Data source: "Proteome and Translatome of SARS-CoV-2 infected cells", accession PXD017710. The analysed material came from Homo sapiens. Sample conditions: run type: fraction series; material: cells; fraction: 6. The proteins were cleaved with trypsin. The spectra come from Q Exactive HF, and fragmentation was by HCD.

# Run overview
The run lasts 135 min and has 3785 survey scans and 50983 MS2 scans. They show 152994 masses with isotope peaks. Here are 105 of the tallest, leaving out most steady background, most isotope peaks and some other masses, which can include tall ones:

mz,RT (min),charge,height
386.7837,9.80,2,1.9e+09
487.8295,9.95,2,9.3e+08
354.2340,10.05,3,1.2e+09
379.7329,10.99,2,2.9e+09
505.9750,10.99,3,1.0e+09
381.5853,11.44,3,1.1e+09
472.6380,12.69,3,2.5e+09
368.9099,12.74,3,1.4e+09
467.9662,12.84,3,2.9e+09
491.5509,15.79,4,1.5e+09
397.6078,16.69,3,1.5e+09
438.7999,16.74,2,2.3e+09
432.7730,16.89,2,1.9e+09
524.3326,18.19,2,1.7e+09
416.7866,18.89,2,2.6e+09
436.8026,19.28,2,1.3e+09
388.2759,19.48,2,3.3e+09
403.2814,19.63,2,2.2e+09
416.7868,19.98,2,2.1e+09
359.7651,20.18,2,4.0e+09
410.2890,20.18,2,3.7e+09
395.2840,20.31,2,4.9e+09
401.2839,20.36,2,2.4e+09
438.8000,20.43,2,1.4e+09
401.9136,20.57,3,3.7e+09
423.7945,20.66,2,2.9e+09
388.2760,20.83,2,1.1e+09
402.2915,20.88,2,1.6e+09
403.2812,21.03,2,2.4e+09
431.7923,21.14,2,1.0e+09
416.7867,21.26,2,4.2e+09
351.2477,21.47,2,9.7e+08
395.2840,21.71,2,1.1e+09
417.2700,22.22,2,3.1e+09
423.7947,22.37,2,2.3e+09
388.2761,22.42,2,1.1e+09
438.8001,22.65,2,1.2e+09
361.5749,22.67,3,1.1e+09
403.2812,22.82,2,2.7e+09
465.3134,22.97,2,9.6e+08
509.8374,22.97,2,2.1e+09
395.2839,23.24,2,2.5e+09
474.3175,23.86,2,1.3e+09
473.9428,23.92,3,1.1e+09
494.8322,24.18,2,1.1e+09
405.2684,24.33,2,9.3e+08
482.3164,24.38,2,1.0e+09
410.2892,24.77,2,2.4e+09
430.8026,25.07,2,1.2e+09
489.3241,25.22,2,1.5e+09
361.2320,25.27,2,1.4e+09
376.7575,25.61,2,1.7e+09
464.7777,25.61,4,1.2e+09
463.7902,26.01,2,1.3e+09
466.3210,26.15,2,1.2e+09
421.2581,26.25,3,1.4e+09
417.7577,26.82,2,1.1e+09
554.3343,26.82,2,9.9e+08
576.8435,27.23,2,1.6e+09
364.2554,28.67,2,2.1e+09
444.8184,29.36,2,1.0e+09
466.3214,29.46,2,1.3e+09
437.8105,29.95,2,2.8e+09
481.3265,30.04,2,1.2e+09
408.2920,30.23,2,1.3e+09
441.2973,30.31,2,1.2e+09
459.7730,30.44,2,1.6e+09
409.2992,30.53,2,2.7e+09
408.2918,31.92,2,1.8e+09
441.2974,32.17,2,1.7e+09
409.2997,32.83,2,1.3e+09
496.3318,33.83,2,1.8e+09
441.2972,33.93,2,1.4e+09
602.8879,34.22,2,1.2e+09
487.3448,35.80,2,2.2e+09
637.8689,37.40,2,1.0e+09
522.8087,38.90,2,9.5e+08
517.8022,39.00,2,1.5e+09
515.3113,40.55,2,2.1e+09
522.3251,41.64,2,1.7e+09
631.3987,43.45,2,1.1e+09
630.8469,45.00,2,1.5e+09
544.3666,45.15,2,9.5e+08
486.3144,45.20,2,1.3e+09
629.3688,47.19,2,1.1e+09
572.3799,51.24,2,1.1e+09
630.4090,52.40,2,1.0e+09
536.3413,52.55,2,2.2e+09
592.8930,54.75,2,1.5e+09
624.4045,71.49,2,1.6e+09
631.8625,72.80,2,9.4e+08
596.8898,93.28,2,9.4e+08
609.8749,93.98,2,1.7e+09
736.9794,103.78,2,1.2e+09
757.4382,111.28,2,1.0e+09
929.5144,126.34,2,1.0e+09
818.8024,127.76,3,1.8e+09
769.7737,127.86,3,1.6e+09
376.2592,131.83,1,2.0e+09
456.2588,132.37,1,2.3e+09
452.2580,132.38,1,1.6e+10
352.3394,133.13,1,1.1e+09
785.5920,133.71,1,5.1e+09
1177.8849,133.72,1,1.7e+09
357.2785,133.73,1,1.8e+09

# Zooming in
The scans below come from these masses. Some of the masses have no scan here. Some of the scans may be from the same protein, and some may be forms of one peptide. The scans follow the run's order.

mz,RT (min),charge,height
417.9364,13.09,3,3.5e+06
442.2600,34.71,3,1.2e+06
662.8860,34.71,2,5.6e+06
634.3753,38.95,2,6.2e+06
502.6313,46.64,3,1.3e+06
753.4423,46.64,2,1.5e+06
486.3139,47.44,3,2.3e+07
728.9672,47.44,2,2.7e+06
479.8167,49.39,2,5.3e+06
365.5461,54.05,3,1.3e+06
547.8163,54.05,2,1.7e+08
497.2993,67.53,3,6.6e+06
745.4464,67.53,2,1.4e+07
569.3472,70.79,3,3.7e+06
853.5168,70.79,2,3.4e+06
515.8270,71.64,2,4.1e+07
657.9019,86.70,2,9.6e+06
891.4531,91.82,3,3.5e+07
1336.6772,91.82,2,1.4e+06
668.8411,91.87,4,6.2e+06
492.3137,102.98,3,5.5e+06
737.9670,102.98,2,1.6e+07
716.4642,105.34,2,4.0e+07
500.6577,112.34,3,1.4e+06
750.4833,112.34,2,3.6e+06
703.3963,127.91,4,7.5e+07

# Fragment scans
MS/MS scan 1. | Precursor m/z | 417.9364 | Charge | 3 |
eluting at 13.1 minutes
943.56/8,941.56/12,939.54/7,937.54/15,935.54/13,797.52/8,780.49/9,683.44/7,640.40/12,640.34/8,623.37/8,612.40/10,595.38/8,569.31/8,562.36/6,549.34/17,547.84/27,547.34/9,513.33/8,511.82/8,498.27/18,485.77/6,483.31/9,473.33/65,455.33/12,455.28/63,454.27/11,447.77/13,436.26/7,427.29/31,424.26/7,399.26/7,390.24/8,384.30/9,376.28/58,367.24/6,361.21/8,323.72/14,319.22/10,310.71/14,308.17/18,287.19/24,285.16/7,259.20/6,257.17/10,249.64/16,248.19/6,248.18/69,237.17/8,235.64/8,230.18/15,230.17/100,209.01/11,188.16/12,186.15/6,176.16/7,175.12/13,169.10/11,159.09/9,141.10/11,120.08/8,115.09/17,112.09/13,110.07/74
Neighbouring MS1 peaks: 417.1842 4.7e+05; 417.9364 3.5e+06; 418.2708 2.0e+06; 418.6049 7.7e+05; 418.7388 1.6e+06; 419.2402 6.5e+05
Fragment annotation: 230.17 -> cleaved tag; 473.33 -> y2; 455.28 -> b3; 376.28 -> y1; 427.29 -> a3; 287.19 -> b1; 112.09 -> Imm-R-NH3; 612.40 -> y3-NH3; 483.31 -> y7++; 780.49 -> y5-NH3; 390.24 -> b6++; 595.38 -> a5; 237.17 -> y2++; 623.37 -> b5; 797.52 -> y5; 399.26 -> y5++; 683.44 -> y4-NH3; 259.20 -> a1
Ranking: {"(+229.16)-GPAPARPK(+229.16)": "99%"}
From: Rho guanine nucleotide exchange factor 17 (ARHGEF17, Q96PE2)

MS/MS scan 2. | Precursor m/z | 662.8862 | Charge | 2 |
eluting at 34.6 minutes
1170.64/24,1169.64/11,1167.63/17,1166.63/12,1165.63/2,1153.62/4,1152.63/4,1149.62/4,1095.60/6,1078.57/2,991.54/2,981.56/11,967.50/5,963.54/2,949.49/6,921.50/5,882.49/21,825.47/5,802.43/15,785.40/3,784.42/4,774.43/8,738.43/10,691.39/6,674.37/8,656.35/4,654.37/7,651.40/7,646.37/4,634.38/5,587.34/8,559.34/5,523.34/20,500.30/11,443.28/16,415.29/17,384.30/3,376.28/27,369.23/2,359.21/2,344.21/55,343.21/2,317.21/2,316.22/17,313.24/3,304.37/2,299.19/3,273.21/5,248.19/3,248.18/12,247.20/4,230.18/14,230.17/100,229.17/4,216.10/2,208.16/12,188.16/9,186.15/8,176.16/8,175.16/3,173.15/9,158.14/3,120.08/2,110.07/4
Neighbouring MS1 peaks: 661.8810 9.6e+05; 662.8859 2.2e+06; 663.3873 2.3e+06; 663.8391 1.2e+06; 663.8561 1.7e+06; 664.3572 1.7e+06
Fragment annotation: 230.17 -> cleaved tag; 344.21 -> b1; 376.28 -> y1; 882.49 -> y6; 523.34 -> y2; 316.22 -> a1; 415.29 -> a2; 443.28 -> b2; 802.43 -> b6; 500.30 -> b3; 981.56 -> y7; 738.43 -> y4; 587.34 -> b4; 674.37 -> b5; 774.43 -> a6; 654.37 -> precursor-NH3++; 651.40 -> y3; 949.49 -> b7; 634.38 -> y3-NH3; 825.47 -> y5; 921.50 -> a7; 559.34 -> a4; 656.35 -> b5-H2O; 646.37 -> a5; 784.42 -> b6-H2O; 785.40 -> b6-NH3; 963.54 -> y7-H2O; 120.08 -> Imm-F; 216.10 -> int SQ
Ranking: {"(+229.16)-NVGSSQFK(+229.16)": "99%"}
From: Pseudouridylate synthase 1 homolog (PUS1, Q9Y606)

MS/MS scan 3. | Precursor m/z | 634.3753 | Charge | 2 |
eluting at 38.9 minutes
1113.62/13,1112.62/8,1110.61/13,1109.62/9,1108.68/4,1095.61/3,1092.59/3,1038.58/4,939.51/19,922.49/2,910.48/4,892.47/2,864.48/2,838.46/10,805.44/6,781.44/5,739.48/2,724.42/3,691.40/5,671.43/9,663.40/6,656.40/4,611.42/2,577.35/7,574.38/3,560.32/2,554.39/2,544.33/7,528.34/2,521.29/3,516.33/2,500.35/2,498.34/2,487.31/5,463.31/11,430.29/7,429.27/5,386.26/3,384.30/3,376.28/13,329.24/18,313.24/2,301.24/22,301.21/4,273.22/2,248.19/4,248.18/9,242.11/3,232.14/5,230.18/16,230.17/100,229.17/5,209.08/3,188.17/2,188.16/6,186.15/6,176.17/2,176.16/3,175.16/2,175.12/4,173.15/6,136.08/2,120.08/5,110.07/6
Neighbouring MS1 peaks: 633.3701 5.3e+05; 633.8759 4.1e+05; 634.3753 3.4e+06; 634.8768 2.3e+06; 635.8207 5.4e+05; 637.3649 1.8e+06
Fragment annotation: 230.17 -> cleaved tag; 301.24 -> a1; 939.51 -> y7; 329.24 -> b1; 376.28 -> y1; 463.31 -> y2; 838.46 -> y6; 577.35 -> y3; 430.29 -> b2; 544.33 -> b4; 805.44 -> b6; 663.40 -> a5; 691.40 -> b5; 487.31 -> b3; 781.44 -> y5; 120.08 -> Imm-F; 724.42 -> y4; 892.47 -> b7; 864.48 -> a7; 560.32 -> y3-NH3; 516.33 -> a4; 922.49 -> y7-NH3
Ranking: {"(+229.16)-VTGGFNSK(+229.16)": "99%"}
From: Pseudouridylate synthase 1 homolog (PUS1, Q9Y606)

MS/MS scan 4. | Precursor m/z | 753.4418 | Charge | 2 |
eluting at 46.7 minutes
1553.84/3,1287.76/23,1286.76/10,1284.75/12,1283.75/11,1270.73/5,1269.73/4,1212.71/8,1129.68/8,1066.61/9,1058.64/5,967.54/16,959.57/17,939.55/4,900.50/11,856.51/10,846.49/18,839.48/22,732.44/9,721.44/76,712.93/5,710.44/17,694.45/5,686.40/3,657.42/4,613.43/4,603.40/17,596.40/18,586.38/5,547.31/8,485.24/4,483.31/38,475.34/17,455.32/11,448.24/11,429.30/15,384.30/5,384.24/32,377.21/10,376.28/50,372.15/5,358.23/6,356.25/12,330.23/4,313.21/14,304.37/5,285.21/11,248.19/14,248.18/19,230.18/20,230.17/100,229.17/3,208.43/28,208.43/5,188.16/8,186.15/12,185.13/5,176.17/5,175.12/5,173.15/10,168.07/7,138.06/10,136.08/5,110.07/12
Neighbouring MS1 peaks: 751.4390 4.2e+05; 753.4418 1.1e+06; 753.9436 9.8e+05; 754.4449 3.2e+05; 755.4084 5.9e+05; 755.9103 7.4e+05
Fragment annotation: 230.17 -> cleaved tag; 721.44 -> precursor-CH4SO++; 376.28 -> y1; 483.31 -> b3-CH4SO; 384.24 -> b2-CH4SO; 839.48 -> b6-CH4SO; 846.49 -> y5; 596.40 -> b4-CH4SO; 603.40 -> y3; 959.57 -> y6; 475.34 -> y2; 710.44 -> b5-CH4SO; 967.54 -> b7-CH4SO; 448.24 -> b2; 377.21 -> b1; 732.44 -> y4; 1066.61 -> b8-CH4SO; 1129.68 -> y8; 547.31 -> b3; 1058.64 -> y7; 586.38 -> y3-NH3
Ranking: {"(+229.16)-M(+15.99)AVLNEQVK(+229.16)": "99%"}
From: Nuclear autoantigenic sperm protein (NASP, P49321)

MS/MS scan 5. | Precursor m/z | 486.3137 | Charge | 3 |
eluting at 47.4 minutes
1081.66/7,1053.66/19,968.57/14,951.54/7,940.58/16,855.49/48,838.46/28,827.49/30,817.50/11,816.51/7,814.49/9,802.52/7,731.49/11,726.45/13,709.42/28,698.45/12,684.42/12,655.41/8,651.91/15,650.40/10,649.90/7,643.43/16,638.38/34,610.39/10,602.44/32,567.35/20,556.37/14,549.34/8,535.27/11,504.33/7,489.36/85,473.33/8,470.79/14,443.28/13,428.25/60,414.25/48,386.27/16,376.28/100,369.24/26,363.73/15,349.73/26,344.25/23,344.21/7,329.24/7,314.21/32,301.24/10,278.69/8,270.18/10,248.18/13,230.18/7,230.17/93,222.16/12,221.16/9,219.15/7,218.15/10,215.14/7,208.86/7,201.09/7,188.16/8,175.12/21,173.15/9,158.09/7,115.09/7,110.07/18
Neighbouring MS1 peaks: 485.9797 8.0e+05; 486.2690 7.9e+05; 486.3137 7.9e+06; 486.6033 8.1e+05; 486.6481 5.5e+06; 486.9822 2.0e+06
Fragment annotation: 376.28 -> y1; 230.17 -> cleaved tag; 489.36 -> y2; 428.25 -> b6++; 855.49 -> b6; 638.38 -> b4-NH3; 602.44 -> y3; 827.49 -> a6; 709.42 -> b5-NH3; 838.46 -> b6-NH3; 567.35 -> b3-NH3; 1053.66 -> a8; 940.58 -> a7; 386.27 -> b1; 363.73 -> b5++; 968.57 -> b7; 726.45 -> b5; 698.45 -> a5; 731.49 -> y4; 655.41 -> b4; 201.09 -> int AE; 802.52 -> y5; 951.54 -> b7-NH3; 1081.66 -> b8
Ranking: {"(+229.16)-RPTAAELLK(+229.16)": "99%"}
From: STE20/SPS1-related proline-alanine-rich protein kinase (STK39, Q9UEW8)

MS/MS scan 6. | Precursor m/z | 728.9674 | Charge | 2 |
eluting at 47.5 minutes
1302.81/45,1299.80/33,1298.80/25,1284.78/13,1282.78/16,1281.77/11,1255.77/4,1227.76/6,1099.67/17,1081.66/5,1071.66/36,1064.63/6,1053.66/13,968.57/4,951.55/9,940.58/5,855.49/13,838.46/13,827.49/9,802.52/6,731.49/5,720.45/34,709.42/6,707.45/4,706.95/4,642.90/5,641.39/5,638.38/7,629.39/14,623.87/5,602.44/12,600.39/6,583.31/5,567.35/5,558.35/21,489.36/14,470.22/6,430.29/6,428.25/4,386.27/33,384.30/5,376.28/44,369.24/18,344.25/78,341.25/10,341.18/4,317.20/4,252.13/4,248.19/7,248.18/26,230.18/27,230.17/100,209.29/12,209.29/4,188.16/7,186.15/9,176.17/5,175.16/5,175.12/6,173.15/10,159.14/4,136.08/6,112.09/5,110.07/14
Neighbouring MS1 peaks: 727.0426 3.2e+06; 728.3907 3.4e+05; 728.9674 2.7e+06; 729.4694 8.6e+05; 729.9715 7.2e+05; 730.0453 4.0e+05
Same neutral mass as scan 5, in a different charge state and at about the same time. The peaks in common include that scan's b6++, b7, b8, y1, y2, y3, y4 and y5.
Fragment annotation: 230.17 -> cleaved tag; 376.28 -> y1; 1071.66 -> y8; 720.45 -> precursor-NH3++; 386.27 -> b1; 489.36 -> y2; 838.46 -> b6-NH3; 1053.66 -> y8-H2O; 855.49 -> b6; 602.44 -> y3; 951.55 -> b7-NH3; 827.49 -> a6; 638.38 -> b4-NH3; 802.52 -> y5; 1064.63 -> b8-NH3; 470.22 -> int PTAAE; 709.42 -> b5-NH3; 112.09 -> Imm-R-NH3; 1081.66 -> b8; 731.49 -> y4; 940.58 -> a7; 583.31 -> int PTAAEL; 567.35 -> b3-NH3; 428.25 -> b6++; 968.57 -> b7; 341.18 -> int PTAA
Ranking: {"(+229.16)-RPTAAELLK(+229.16)": "99%"}
From: STE20/SPS1-related proline-alanine-rich protein kinase (STK39, Q9UEW8)

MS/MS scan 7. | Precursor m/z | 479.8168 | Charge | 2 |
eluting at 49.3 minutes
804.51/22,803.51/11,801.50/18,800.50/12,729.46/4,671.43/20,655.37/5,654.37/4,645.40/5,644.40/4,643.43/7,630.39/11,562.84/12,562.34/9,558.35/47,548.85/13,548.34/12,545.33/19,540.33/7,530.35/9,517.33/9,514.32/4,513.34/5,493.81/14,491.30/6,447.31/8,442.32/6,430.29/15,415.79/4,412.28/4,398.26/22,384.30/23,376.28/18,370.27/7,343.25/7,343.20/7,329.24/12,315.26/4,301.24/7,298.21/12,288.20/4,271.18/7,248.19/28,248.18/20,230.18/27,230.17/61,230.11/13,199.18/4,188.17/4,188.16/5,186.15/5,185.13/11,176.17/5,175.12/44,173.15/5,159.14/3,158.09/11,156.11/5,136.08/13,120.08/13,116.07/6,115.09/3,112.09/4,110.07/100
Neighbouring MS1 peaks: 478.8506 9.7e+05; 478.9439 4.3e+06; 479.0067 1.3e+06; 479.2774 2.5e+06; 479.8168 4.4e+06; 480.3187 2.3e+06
Fragment annotation: 230.17 -> cleaved tag; 558.35 -> b4; 175.12 -> y1; 671.43 -> b5; 430.29 -> b2; 158.09 -> y1-NH3; 530.35 -> a4; 643.43 -> a5; 271.18 -> y2-NH3; 540.33 -> b4-H2O; 112.09 -> Imm-R-NH3; 288.20 -> y2; 412.28 -> b2-H2O
Ranking: {"(+229.16)-TVGALLR": "30%", "other": "70%"}
From: Protein Wnt-10a (WNT10A, Q9GZT5), if the peptide is right

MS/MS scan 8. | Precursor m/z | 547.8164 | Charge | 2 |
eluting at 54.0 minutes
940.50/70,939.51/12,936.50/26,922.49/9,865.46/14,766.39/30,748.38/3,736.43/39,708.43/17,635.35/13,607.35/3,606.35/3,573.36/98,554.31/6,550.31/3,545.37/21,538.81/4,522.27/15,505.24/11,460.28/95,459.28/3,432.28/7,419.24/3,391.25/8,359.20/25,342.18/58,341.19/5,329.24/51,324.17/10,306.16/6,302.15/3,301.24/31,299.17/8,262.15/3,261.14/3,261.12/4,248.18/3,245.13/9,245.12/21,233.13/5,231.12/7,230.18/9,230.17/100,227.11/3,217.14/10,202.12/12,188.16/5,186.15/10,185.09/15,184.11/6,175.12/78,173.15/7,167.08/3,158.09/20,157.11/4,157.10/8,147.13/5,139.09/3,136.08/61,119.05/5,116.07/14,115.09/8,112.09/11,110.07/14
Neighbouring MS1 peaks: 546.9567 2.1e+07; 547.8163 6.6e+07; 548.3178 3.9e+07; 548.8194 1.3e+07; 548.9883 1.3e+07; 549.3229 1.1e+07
Fragment annotation: 230.17 -> cleaved tag; 573.36 -> b3; 460.28 -> b2; 175.12 -> y1; 136.08 -> Imm-Y; 342.18 -> y3-NH3; 329.24 -> b1; 736.43 -> b4; 301.24 -> a1; 766.39 -> y6; 359.20 -> y3; 545.37 -> a3; 245.12 -> y2-NH3; 158.09 -> y1-NH3; 708.43 -> a4; 522.27 -> y4; 185.09 -> int PS; 635.35 -> y5; 505.24 -> y4-NH3; 112.09 -> Imm-R-NH3; 217.14 -> int ML-CO; 245.13 -> int ML; 157.10 -> int PS-CO; 432.28 -> a2; 341.19 -> y3-H2O; 233.13 -> int YP-CO; 261.12 -> int YP; 538.81 -> precursor-H2O++; 157.11 -> y1-H2O; 167.08 -> int PS-H2O; 262.15 -> y2; 748.38 -> y6-H2O
Ranking: {"(+229.16)-VMLYPSR": "99%"}
From: Large ribosomal subunit protein eL33 (RPL35A, P18077)

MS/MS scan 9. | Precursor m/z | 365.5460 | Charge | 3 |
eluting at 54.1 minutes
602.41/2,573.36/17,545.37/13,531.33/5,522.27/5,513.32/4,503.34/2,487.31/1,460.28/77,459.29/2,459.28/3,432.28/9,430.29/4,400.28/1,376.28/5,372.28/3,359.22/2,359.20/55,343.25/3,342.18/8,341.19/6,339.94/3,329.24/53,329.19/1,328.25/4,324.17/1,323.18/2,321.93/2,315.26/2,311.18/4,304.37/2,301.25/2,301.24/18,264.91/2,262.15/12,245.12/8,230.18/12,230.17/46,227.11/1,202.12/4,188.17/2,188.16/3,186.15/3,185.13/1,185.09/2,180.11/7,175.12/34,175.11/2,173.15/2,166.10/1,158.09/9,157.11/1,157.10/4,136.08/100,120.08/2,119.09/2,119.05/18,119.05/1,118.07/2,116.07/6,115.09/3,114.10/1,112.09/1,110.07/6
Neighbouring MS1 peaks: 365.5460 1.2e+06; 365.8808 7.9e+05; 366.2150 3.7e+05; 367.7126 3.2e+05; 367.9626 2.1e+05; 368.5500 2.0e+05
Same neutral mass as scan 8, at another charge and at about the same time. The peaks in common include scan 8's b1, b2, b3, y1, y2, y3 and y4.
Fragment annotation: 136.08 -> Imm-Y; 460.28 -> b2; 359.20 -> y3; 329.24 -> b1; 230.17 -> cleaved tag; 175.12 -> y1; 301.24 -> a1; 573.36 -> b3; 545.37 -> a3; 262.15 -> y2; 432.28 -> a2; 158.09 -> y1-NH3; 245.12 -> y2-NH3; 342.18 -> y3-NH3; 180.11 -> y3++; 341.19 -> y3-H2O; 522.27 -> y4; 157.10 -> int PS-CO; 185.09 -> int PS; 157.11 -> y1-H2O; 112.09 -> Imm-R-NH3
Ranking: {"(+229.16)-VMLYPSR": "99%"}
From: Large ribosomal subunit protein eL33 (RPL35A, P18077)

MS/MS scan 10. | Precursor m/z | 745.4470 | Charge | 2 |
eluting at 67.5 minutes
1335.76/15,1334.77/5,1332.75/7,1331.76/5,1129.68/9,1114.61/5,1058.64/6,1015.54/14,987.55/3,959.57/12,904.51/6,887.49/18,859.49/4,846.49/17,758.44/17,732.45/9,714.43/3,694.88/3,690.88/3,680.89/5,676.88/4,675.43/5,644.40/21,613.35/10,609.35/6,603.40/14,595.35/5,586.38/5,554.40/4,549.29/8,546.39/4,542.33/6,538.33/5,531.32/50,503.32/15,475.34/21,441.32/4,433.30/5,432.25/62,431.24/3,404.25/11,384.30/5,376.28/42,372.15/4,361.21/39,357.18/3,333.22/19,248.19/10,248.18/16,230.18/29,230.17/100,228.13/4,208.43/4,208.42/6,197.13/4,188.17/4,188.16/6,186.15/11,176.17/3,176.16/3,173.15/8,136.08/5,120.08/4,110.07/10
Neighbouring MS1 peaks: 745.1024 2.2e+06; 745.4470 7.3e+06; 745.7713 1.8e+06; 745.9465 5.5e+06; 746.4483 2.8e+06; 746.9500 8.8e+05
Against scan 4, the neutral mass is about 15.99 Da lighter. The peaks in common include that scan's y1, y2, y3, y4, y5, y6, y7 and y8. Moved by the same mass: that scan's b1 to 361.21, b2 to 432.25, b3 to 531.32.
Fragment annotation: 230.17 -> cleaved tag; 432.25 -> b2; 531.32 -> b3; 376.28 -> y1; 361.21 -> b1; 644.40 -> b4; 475.34 -> y2; 333.22 -> a1; 887.49 -> b6; 846.49 -> y5; 758.44 -> b5; 503.32 -> a3; 1015.54 -> b7; 603.40 -> y3; 959.57 -> y6; 404.25 -> a2; 732.45 -> y4; 1129.68 -> y8; 1058.64 -> y7; 586.38 -> y3-NH3; 1114.61 -> b8; 859.49 -> a6; 372.15 -> int NEQ; 228.13 -> int LN; 987.55 -> a7; 357.18 -> int LNE; 714.43 -> y4-H2O
Ranking: {"(+229.16)-MAVLNEQVK(+229.16)": "99%"}
From: Nuclear autoantigenic sperm protein (NASP, P49321)

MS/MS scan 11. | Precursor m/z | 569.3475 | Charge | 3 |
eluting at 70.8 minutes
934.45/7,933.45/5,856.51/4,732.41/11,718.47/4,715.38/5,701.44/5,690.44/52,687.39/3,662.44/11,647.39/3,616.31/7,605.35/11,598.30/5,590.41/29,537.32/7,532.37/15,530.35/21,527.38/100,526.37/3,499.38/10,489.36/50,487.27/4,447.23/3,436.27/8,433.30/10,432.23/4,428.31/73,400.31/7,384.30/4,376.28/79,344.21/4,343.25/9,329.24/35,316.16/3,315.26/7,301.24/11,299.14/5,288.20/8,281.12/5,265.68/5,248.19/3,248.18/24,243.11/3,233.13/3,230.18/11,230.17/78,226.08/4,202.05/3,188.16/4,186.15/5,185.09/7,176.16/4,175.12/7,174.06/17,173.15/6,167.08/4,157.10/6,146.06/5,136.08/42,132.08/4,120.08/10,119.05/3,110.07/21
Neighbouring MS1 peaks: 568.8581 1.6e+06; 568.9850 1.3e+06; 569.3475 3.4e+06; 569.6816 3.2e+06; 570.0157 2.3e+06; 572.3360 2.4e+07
Fragment annotation: 527.38 -> b3; 376.28 -> y1; 230.17 -> cleaved tag; 428.31 -> b2; 690.44 -> b4; 489.36 -> y2; 136.08 -> Imm-Y; 329.24 -> b1; 590.41 -> y3; 301.24 -> a1; 662.44 -> a4; 499.38 -> a3; 185.09 -> int PS; 400.31 -> a2; 157.10 -> int PS-CO; 299.14 -> int PSN; 701.44 -> y4-NH3; 281.12 -> int PSN-H2O; 167.08 -> int PS-H2O; 718.47 -> y4; 856.51 -> b6-H2O; 243.11 -> int NQ
Ranking: {"(+229.16)-VVVYPSNQTLK(+229.16)": "99%"}
From: Probable tRNA(His) guanylyltransferase (THG1L, Q9NWX6)

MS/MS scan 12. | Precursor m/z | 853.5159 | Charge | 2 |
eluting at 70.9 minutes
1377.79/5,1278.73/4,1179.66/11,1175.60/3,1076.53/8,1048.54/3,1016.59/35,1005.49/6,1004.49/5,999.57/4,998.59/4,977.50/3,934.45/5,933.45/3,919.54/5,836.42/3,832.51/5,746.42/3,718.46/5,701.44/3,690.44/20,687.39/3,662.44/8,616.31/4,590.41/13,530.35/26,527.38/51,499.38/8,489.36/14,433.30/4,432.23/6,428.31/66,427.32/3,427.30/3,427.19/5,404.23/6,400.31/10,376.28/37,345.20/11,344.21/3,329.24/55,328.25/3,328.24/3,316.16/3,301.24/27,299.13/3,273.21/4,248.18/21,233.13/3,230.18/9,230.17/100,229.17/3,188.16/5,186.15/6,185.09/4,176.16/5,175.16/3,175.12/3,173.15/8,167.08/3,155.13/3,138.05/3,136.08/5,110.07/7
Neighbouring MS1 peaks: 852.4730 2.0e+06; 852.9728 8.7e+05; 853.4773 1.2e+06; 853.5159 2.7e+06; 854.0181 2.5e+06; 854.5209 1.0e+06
The same neutral mass as scan 11, in a different charge state and at about the same time. The peaks in common include scan 11's b1, b2, b3, b4, y1, y2, y3 and y4.
Fragment annotation: 230.17 -> cleaved tag; 428.31 -> b2; 329.24 -> b1; 527.38 -> b3; 376.28 -> y1; 1016.59 -> y7; 301.24 -> a1; 690.44 -> b4; 489.36 -> y2; 590.41 -> y3; 1179.66 -> y8; 400.31 -> a2; 499.38 -> a3; 662.44 -> a4; 136.08 -> Imm-Y; 427.19 -> int PSNQ; 1377.79 -> y10; 919.54 -> y6; 832.51 -> y5; 718.46 -> y4; 1278.73 -> y9; 999.57 -> y7-NH3; 185.09 -> int PS; 998.59 -> y7-H2O; 701.44 -> y4-NH3; 299.13 -> int PSN; 167.08 -> int PS-H2O
Ranking: {"(+229.16)-VVVYPSNQTLK(+229.16)": "99%"}
From: Probable tRNA(His) guanylyltransferase (THG1L, Q9NWX6)

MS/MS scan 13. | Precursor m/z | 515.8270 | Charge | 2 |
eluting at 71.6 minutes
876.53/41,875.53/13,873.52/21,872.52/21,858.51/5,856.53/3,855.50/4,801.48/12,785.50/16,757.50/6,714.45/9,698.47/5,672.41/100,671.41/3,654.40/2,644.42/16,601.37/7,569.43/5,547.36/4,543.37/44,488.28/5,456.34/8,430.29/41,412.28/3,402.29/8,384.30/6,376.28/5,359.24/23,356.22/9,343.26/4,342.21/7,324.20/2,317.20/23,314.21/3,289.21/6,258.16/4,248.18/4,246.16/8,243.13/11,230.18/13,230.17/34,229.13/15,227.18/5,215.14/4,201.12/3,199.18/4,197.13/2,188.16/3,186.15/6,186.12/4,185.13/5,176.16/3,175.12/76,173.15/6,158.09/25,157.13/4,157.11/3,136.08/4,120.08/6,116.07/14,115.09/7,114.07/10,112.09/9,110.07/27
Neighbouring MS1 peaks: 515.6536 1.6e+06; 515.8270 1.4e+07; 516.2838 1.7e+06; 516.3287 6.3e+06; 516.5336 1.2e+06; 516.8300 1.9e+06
Fragment annotation: 672.41 -> b4; 175.12 -> y1; 543.37 -> b3; 430.29 -> b2; 230.17 -> cleaved tag; 158.09 -> y1-NH3; 359.24 -> y3; 317.20 -> b1; 785.50 -> b5; 644.42 -> a4; 229.13 -> y2-NH3; 243.13 -> int LE; 112.09 -> Imm-R-NH3; 356.22 -> int LLE; 714.45 -> y6; 402.29 -> a2; 246.16 -> y2; 601.37 -> y5; 342.21 -> y3-NH3; 289.21 -> a1; 757.50 -> a5; 185.13 -> int LA; 227.18 -> int LL; 488.28 -> y4; 199.18 -> int LL-CO; 157.13 -> int LA-CO; 215.14 -> int LE-CO; 157.11 -> y1-H2O; 856.53 -> b6; 412.28 -> b2-H2O; 654.40 -> b4-H2O
Ranking: {"(+229.16)-SLLELAR": "99%"}
From: Nuclear autoantigenic sperm protein (NASP, P49321)

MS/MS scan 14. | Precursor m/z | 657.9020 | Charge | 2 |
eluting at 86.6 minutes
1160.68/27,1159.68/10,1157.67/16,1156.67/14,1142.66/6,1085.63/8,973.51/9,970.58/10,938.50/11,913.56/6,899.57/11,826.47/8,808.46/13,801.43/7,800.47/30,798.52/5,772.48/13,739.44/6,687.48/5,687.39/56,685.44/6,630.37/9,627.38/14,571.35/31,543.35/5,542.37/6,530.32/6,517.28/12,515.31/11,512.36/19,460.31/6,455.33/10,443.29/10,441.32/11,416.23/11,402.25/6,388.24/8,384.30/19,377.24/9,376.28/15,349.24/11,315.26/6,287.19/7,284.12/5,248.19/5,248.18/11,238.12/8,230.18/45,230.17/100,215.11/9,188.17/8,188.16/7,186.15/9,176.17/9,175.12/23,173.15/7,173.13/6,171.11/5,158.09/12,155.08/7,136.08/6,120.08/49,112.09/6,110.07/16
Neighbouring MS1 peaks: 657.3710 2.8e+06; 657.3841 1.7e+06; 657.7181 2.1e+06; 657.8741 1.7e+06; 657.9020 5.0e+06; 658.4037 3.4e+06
Fragment annotation: 230.17 -> cleaved tag; 687.39 -> b5; 800.47 -> b6; 175.12 -> y1; 772.48 -> a6; 517.28 -> b3; 158.09 -> y1-NH3; 899.57 -> y9; 416.23 -> b2; 970.58 -> b8; 215.11 -> y2-NH3; 630.37 -> b4; 388.24 -> a2; 287.19 -> b1; 913.56 -> b7; 685.44 -> y7; 402.25 -> y4; 112.09 -> Imm-R-NH3; 798.52 -> y8
Ranking: {"(+229.16)-GETLGIIGLGR": "99%"}
From: C-terminal-binding protein 1 (CTBP1, Q13363)

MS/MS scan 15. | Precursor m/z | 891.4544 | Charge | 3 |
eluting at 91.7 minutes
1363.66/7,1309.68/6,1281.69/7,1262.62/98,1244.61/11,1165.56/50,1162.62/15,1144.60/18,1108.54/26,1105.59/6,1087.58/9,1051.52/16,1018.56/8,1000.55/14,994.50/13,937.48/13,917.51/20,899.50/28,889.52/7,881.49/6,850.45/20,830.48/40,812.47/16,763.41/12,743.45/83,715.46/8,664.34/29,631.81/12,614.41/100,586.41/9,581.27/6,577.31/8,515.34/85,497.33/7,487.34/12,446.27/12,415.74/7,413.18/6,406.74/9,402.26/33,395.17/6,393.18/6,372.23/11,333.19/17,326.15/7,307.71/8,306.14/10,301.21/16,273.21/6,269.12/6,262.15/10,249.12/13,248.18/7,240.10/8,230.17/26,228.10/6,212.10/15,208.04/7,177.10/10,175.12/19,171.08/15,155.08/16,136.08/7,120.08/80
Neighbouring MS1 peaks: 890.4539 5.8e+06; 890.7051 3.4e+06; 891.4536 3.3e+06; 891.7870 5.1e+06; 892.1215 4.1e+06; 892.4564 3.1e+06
Fragment annotation: 614.41 -> b4; 1262.62 -> y14; 515.34 -> b3; 743.45 -> b5; 120.08 -> Imm-F; 1165.56 -> y13; 830.48 -> b6; 402.26 -> b2; 664.34 -> y6; 899.50 -> b7-H2O; 230.17 -> cleaved tag; 1108.54 -> y12; 917.51 -> b7; 850.45 -> y8; 175.12 -> y1; 1144.60 -> b10-H2O; 333.19 -> y3; 155.08 -> int PG; 301.21 -> b1; 1051.52 -> y11; 812.47 -> b6-H2O; 1162.62 -> b10; 212.10 -> int PGG; 1000.55 -> b8-H2O; 994.50 -> y10; 249.12 -> int FT; 937.48 -> y9; 763.41 -> y7; 487.34 -> a3; 631.81 -> y14++; 446.27 -> y4; 1244.61 -> y14-H2O; 306.14 -> int GFT; 262.15 -> y2; 586.41 -> a4; 1087.58 -> b9-H2O; 577.31 -> y5; 715.46 -> a5; 1018.56 -> b8; 889.52 -> a7; 1363.66 -> y15; 497.33 -> b3-H2O; 326.15 -> int PGGGG; 1281.69 -> a11; 273.21 -> a1; 1309.68 -> b11; 269.12 -> int PGGG; 413.18 -> int PGGGGS; 1105.59 -> b9; 393.18 -> int TSGF
Ranking: {"(+229.16)-ATLVESSTSGFTPGGGGSSVSMIASR": "99%"}
From: Nuclear autoantigenic sperm protein (NASP, P49321)

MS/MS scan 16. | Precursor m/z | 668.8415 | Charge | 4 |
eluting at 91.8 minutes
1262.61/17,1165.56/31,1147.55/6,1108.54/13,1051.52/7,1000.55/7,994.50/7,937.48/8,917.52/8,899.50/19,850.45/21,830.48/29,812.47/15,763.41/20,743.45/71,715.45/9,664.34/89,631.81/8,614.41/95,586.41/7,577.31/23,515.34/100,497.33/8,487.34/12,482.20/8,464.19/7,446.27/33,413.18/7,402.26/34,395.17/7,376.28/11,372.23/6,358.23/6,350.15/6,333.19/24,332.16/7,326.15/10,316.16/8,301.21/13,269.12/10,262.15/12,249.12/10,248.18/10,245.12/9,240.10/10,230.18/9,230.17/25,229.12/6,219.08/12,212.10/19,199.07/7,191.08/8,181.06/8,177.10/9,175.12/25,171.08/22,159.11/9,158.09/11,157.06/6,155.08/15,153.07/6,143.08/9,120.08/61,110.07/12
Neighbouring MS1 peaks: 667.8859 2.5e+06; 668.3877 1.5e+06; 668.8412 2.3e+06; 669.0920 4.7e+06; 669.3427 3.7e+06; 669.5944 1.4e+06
Same neutral mass as scan 15, at another charge and at about the same time. Shared peaks include scan 15's y8, y9, y10, y11, y12, y13, y14 and y14++.
Fragment annotation: 515.34 -> b3; 614.41 -> b4; 664.34 -> y6; 743.45 -> b5; 120.08 -> Imm-F; 402.26 -> b2; 446.27 -> y4; 1165.56 -> y13; 830.48 -> b6; 175.12 -> y1; 230.17 -> cleaved tag; 333.19 -> y3; 577.31 -> y5; 850.45 -> y8; 763.41 -> y7; 899.50 -> b7-H2O; 212.10 -> int PGG; 1262.61 -> y14; 155.08 -> int PG; 812.47 -> b6-H2O; 1108.54 -> y12; 301.21 -> b1; 219.08 -> int SM; 487.34 -> a3; 262.15 -> y2; 158.09 -> y1-NH3; 326.15 -> int PGGGG; 269.12 -> int PGGG; 249.12 -> int FT; 245.12 -> y2-NH3; 715.45 -> a5; 917.52 -> b7; 316.16 -> y3-NH3; 937.48 -> y9; 191.08 -> int SM-CO; 631.81 -> y14++; 497.33 -> b3-H2O; 1051.52 -> y11; 586.41 -> a4; 994.50 -> y10; 413.18 -> int PGGGGS; 332.16 -> int SMI; 1000.55 -> b8-H2O; 229.12 -> int VE; 1147.55 -> y13-H2O
Ranking: {"(+229.16)-ATLVESSTSGFTPGGGGSSVSMIASR": "99%"}
From: Nuclear autoantigenic sperm protein (NASP, P49321)

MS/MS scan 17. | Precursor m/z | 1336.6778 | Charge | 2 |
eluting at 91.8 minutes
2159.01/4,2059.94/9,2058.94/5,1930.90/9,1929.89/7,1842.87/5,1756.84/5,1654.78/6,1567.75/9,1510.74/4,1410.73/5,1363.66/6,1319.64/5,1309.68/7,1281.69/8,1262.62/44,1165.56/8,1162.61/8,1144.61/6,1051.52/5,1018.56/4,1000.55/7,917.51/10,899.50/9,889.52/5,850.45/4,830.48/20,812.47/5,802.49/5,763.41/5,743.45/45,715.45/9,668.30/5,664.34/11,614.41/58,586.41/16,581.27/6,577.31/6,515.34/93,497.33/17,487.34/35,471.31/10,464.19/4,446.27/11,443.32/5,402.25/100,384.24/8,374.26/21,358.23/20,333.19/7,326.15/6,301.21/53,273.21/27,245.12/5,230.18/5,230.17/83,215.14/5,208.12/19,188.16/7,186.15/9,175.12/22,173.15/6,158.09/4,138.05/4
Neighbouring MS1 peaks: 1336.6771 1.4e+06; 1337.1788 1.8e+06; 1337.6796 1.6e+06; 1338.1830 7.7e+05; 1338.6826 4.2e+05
Same neutral mass as scan 15, at another charge and at about the same time. The peaks in common include scan 15's y5, y6, y7, y8, y11, y13, y14 and y15.
Fragment annotation: 402.25 -> b2; 515.34 -> b3; 230.17 -> cleaved tag; 614.41 -> b4; 301.21 -> b1; 743.45 -> b5; 1262.62 -> y14; 487.34 -> a3; 273.21 -> a1; 175.12 -> y1; 374.26 -> a2; 830.48 -> b6; 497.33 -> b3-H2O; 586.41 -> a4; 664.34 -> y6; 446.27 -> y4; 917.51 -> b7; 899.50 -> b7-H2O; 715.45 -> a5; 2059.94 -> y22 M+1; 1567.75 -> y17; 1930.90 -> y21 M+1; 1281.69 -> a11; 1165.56 -> y13; 384.24 -> b2-H2O; 1162.61 -> b10; 1309.68 -> b11; 1929.89 -> y21; 333.19 -> y3; 1000.55 -> b8-H2O; 1363.66 -> y15; 1144.61 -> b10-H2O; 1654.78 -> y18; 577.31 -> y5; 326.15 -> int PGGGG; 812.47 -> b6-H2O; 245.12 -> y2-NH3; 763.41 -> y7; 1842.87 -> y20; 1410.73 -> b12; 2058.94 -> y22; 215.14 -> int TL; 889.52 -> a7; 802.49 -> a6; 1051.52 -> y11; 158.09 -> y1-NH3; 1018.56 -> b8; 850.45 -> y8; 1510.74 -> y16
Ranking: {"(+229.16)-ATLVESSTSGFTPGGGGSSVSMIASR": "99%"}
From: Nuclear autoantigenic sperm protein (NASP, P49321)

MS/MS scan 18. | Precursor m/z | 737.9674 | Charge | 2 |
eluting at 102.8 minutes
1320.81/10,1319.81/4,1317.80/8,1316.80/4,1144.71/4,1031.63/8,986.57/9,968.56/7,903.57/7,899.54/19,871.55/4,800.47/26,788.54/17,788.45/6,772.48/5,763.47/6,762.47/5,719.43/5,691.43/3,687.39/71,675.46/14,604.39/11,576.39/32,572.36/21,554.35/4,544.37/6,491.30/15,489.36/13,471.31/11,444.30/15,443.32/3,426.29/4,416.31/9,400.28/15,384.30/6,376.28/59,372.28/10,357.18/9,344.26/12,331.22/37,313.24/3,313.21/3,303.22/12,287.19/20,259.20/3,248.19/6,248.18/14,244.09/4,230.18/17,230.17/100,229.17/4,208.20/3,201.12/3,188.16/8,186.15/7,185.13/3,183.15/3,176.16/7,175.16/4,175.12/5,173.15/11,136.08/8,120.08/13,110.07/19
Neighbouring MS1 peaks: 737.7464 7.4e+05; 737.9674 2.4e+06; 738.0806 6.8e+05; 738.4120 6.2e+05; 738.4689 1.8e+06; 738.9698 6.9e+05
Fragment annotation: 230.17 -> cleaved tag; 687.39 -> b4; 376.28 -> y1; 331.22 -> b1; 576.39 -> y3; 800.47 -> b5; 572.36 -> b3; 899.54 -> b6; 788.54 -> y5; 444.30 -> b2; 675.46 -> y4; 489.36 -> y2; 303.22 -> a1; 357.18 -> int IQD; 986.57 -> b7; 416.31 -> a2; 1031.63 -> y7; 903.57 -> y6; 968.56 -> b7-H2O; 544.37 -> a3; 772.48 -> a5; 244.09 -> int QD; 871.55 -> a6; 554.35 -> b3-H2O; 1144.71 -> y8; 426.29 -> b2-H2O; 201.12 -> int SL
Ranking: {"(+229.16)-TIQDLVSLK(+229.16)": "99%"}
From: Translocation protein SEC63 homolog (SEC63, Q9UGP8)

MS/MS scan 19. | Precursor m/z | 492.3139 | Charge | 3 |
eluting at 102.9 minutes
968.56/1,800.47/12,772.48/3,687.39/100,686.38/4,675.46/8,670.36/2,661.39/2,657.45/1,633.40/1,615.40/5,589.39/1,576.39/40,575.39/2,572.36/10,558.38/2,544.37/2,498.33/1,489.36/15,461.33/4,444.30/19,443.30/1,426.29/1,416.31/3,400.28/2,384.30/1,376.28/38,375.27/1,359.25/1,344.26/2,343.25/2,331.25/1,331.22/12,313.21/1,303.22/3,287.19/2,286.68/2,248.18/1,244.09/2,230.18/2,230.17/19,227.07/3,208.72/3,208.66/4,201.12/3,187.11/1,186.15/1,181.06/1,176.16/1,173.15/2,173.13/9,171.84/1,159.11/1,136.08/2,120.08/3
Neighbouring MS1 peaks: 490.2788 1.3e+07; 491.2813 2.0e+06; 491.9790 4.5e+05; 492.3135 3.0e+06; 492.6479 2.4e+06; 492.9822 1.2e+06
Same neutral mass as scan 18, at another charge and at about the same time. Recurring here: that scan's b2, b3, b4, b5, y1, y2, y3 and y4.
Fragment annotation: 687.39 -> b4; 576.39 -> y3; 376.28 -> y1; 444.30 -> b2; 230.17 -> cleaved tag; 489.36 -> y2; 800.47 -> b5; 331.22 -> b1; 572.36 -> b3; 173.13 -> int SL-CO; 675.46 -> y4; 201.12 -> int SL; 416.31 -> a2; 303.22 -> a1; 772.48 -> a5; 544.37 -> a3; 244.09 -> int QD; 670.36 -> b4-NH3; 558.38 -> y3-H2O; 968.56 -> b7-H2O; 426.29 -> b2-H2O; 159.11 -> int VS-CO; 359.25 -> y1-NH3; 187.11 -> int VS; 657.45 -> y4-H2O
Ranking: {"(+229.16)-TIQDLVSLK(+229.16)": "99%"}
From: Translocation protein SEC63 homolog (SEC63, Q9UGP8)

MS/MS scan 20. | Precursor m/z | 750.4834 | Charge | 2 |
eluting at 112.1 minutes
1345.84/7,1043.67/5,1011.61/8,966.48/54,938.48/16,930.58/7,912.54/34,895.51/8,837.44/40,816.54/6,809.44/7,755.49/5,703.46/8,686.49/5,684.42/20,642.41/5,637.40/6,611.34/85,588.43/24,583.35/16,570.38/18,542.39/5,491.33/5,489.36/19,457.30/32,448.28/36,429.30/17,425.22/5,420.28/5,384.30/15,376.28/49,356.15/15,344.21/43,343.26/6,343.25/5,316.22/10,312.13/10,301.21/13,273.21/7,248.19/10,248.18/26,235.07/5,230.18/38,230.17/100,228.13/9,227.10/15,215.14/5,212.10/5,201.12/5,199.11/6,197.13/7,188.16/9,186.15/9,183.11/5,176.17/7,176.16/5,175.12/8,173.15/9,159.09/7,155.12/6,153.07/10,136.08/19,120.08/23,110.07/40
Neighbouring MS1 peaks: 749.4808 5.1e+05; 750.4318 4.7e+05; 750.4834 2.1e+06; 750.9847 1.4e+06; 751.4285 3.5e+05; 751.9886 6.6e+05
Fragment annotation: 230.17 -> cleaved tag; 376.28 -> y1; 344.21 -> b1; 912.54 -> b6; 457.30 -> b2; 588.43 -> y3; 684.42 -> b4; 489.36 -> y2; 570.38 -> b3; 429.30 -> a2; 316.22 -> a1; 1011.61 -> b7; 703.46 -> y4; 895.51 -> b6-NH3; 930.58 -> y6; 816.54 -> y5; 542.39 -> a3; 1043.67 -> y7
Ranking: {"(+229.16)-NLLNLDVIK(+229.16)": "99%"}
From: WD repeat-containing protein 36 (WDR36, Q8NI36)

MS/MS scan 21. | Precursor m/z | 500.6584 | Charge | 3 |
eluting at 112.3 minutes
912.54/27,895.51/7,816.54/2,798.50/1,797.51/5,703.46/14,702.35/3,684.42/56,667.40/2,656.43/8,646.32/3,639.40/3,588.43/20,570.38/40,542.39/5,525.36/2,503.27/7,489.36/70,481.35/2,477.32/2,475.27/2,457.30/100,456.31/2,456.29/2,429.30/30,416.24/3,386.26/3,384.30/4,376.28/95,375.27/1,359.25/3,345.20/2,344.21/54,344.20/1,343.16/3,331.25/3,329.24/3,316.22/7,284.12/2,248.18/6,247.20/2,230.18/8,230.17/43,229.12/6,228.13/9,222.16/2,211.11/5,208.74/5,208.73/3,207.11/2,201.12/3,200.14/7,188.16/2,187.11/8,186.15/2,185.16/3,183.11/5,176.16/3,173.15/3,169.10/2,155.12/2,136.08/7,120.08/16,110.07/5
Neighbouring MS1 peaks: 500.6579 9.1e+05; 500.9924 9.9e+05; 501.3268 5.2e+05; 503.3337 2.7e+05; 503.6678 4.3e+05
Same neutral mass as scan 20, in a different charge state and at about the same time. Shared peaks include scan 20's b3, b4, b6, y1, y2, y3, y4 and y5.
Fragment annotation: 457.30 -> b2; 376.28 -> y1; 489.36 -> y2; 684.42 -> b4; 344.21 -> b1; 230.17 -> cleaved tag; 570.38 -> b3; 429.30 -> a2; 912.54 -> b6; 588.43 -> y3; 703.46 -> y4; 228.13 -> int LN; 656.43 -> a4; 316.22 -> a1; 895.51 -> b6-NH3; 200.14 -> int LN-CO; 229.12 -> int LD; 797.51 -> b5; 542.39 -> a3; 201.12 -> int LD-CO; 359.25 -> y1-NH3; 343.16 -> int NLD; 816.54 -> y5; 667.40 -> b4-NH3
Ranking: {"(+229.16)-NLLNLDVIK(+229.16)": "99%"}
From: WD repeat-containing protein 36 (WDR36, Q8NI36)

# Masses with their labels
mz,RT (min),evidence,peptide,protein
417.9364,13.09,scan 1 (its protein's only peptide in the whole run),(+229.16)-GPAPARPK(+229.16),ARHGEF17 (rests on one peptide)
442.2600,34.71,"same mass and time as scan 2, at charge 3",(+229.16)-NVGSSQFK(+229.16),PUS1
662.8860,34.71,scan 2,(+229.16)-NVGSSQFK(+229.16),PUS1
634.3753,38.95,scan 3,(+229.16)-VTGGFNSK(+229.16),PUS1
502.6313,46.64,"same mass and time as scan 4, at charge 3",(+229.16)-M(+15.99)AVLNEQVK(+229.16),NASP
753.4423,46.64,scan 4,(+229.16)-M(+15.99)AVLNEQVK(+229.16),NASP
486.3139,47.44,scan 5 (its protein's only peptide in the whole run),(+229.16)-RPTAAELLK(+229.16),STK39 (rests on one peptide)
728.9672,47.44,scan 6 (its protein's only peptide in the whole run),(+229.16)-RPTAAELLK(+229.16),STK39 (rests on one peptide)
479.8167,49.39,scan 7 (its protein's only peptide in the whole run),(+229.16)-TVGALLR (only a guess),"WNT10A, if the peptide is right (rests on one peptide)"
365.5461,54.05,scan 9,(+229.16)-VMLYPSR,RPL35A
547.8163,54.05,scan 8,(+229.16)-VMLYPSR,RPL35A
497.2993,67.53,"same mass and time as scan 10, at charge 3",(+229.16)-MAVLNEQVK(+229.16),NASP
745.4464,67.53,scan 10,(+229.16)-MAVLNEQVK(+229.16),NASP
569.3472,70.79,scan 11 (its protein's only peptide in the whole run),(+229.16)-VVVYPSNQTLK(+229.16),THG1L (rests on one peptide)
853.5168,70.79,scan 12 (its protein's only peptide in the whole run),(+229.16)-VVVYPSNQTLK(+229.16),THG1L (rests on one peptide)
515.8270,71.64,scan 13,(+229.16)-SLLELAR,NASP
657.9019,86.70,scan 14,(+229.16)-GETLGIIGLGR,CTBP1
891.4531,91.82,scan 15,(+229.16)-ATLVESSTSGFTPGGGGSSVSMIASR,NASP
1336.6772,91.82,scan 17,(+229.16)-ATLVESSTSGFTPGGGGSSVSMIASR,NASP
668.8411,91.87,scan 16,(+229.16)-ATLVESSTSGFTPGGGGSSVSMIASR,NASP
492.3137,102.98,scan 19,(+229.16)-TIQDLVSLK(+229.16),SEC63
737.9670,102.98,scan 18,(+229.16)-TIQDLVSLK(+229.16),SEC63
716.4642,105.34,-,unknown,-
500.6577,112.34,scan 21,(+229.16)-NLLNLDVIK(+229.16),WDR36
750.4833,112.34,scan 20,(+229.16)-NLLNLDVIK(+229.16),WDR36
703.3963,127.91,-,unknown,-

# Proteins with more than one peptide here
- Scans 2 and 3: 2 peptides of Pseudouridylate synthase 1 homolog (PUS1, Q9Y606). These scans cover residues 103-110 and 186-193 of its 427 residues.
- Scans 4, 10, 13, 15, 16 and 17: 3 peptides of Nuclear autoantigenic sperm protein (NASP, P49321). These scans cover residues 94-100, 618-626 and 672-697 of its 788 residues.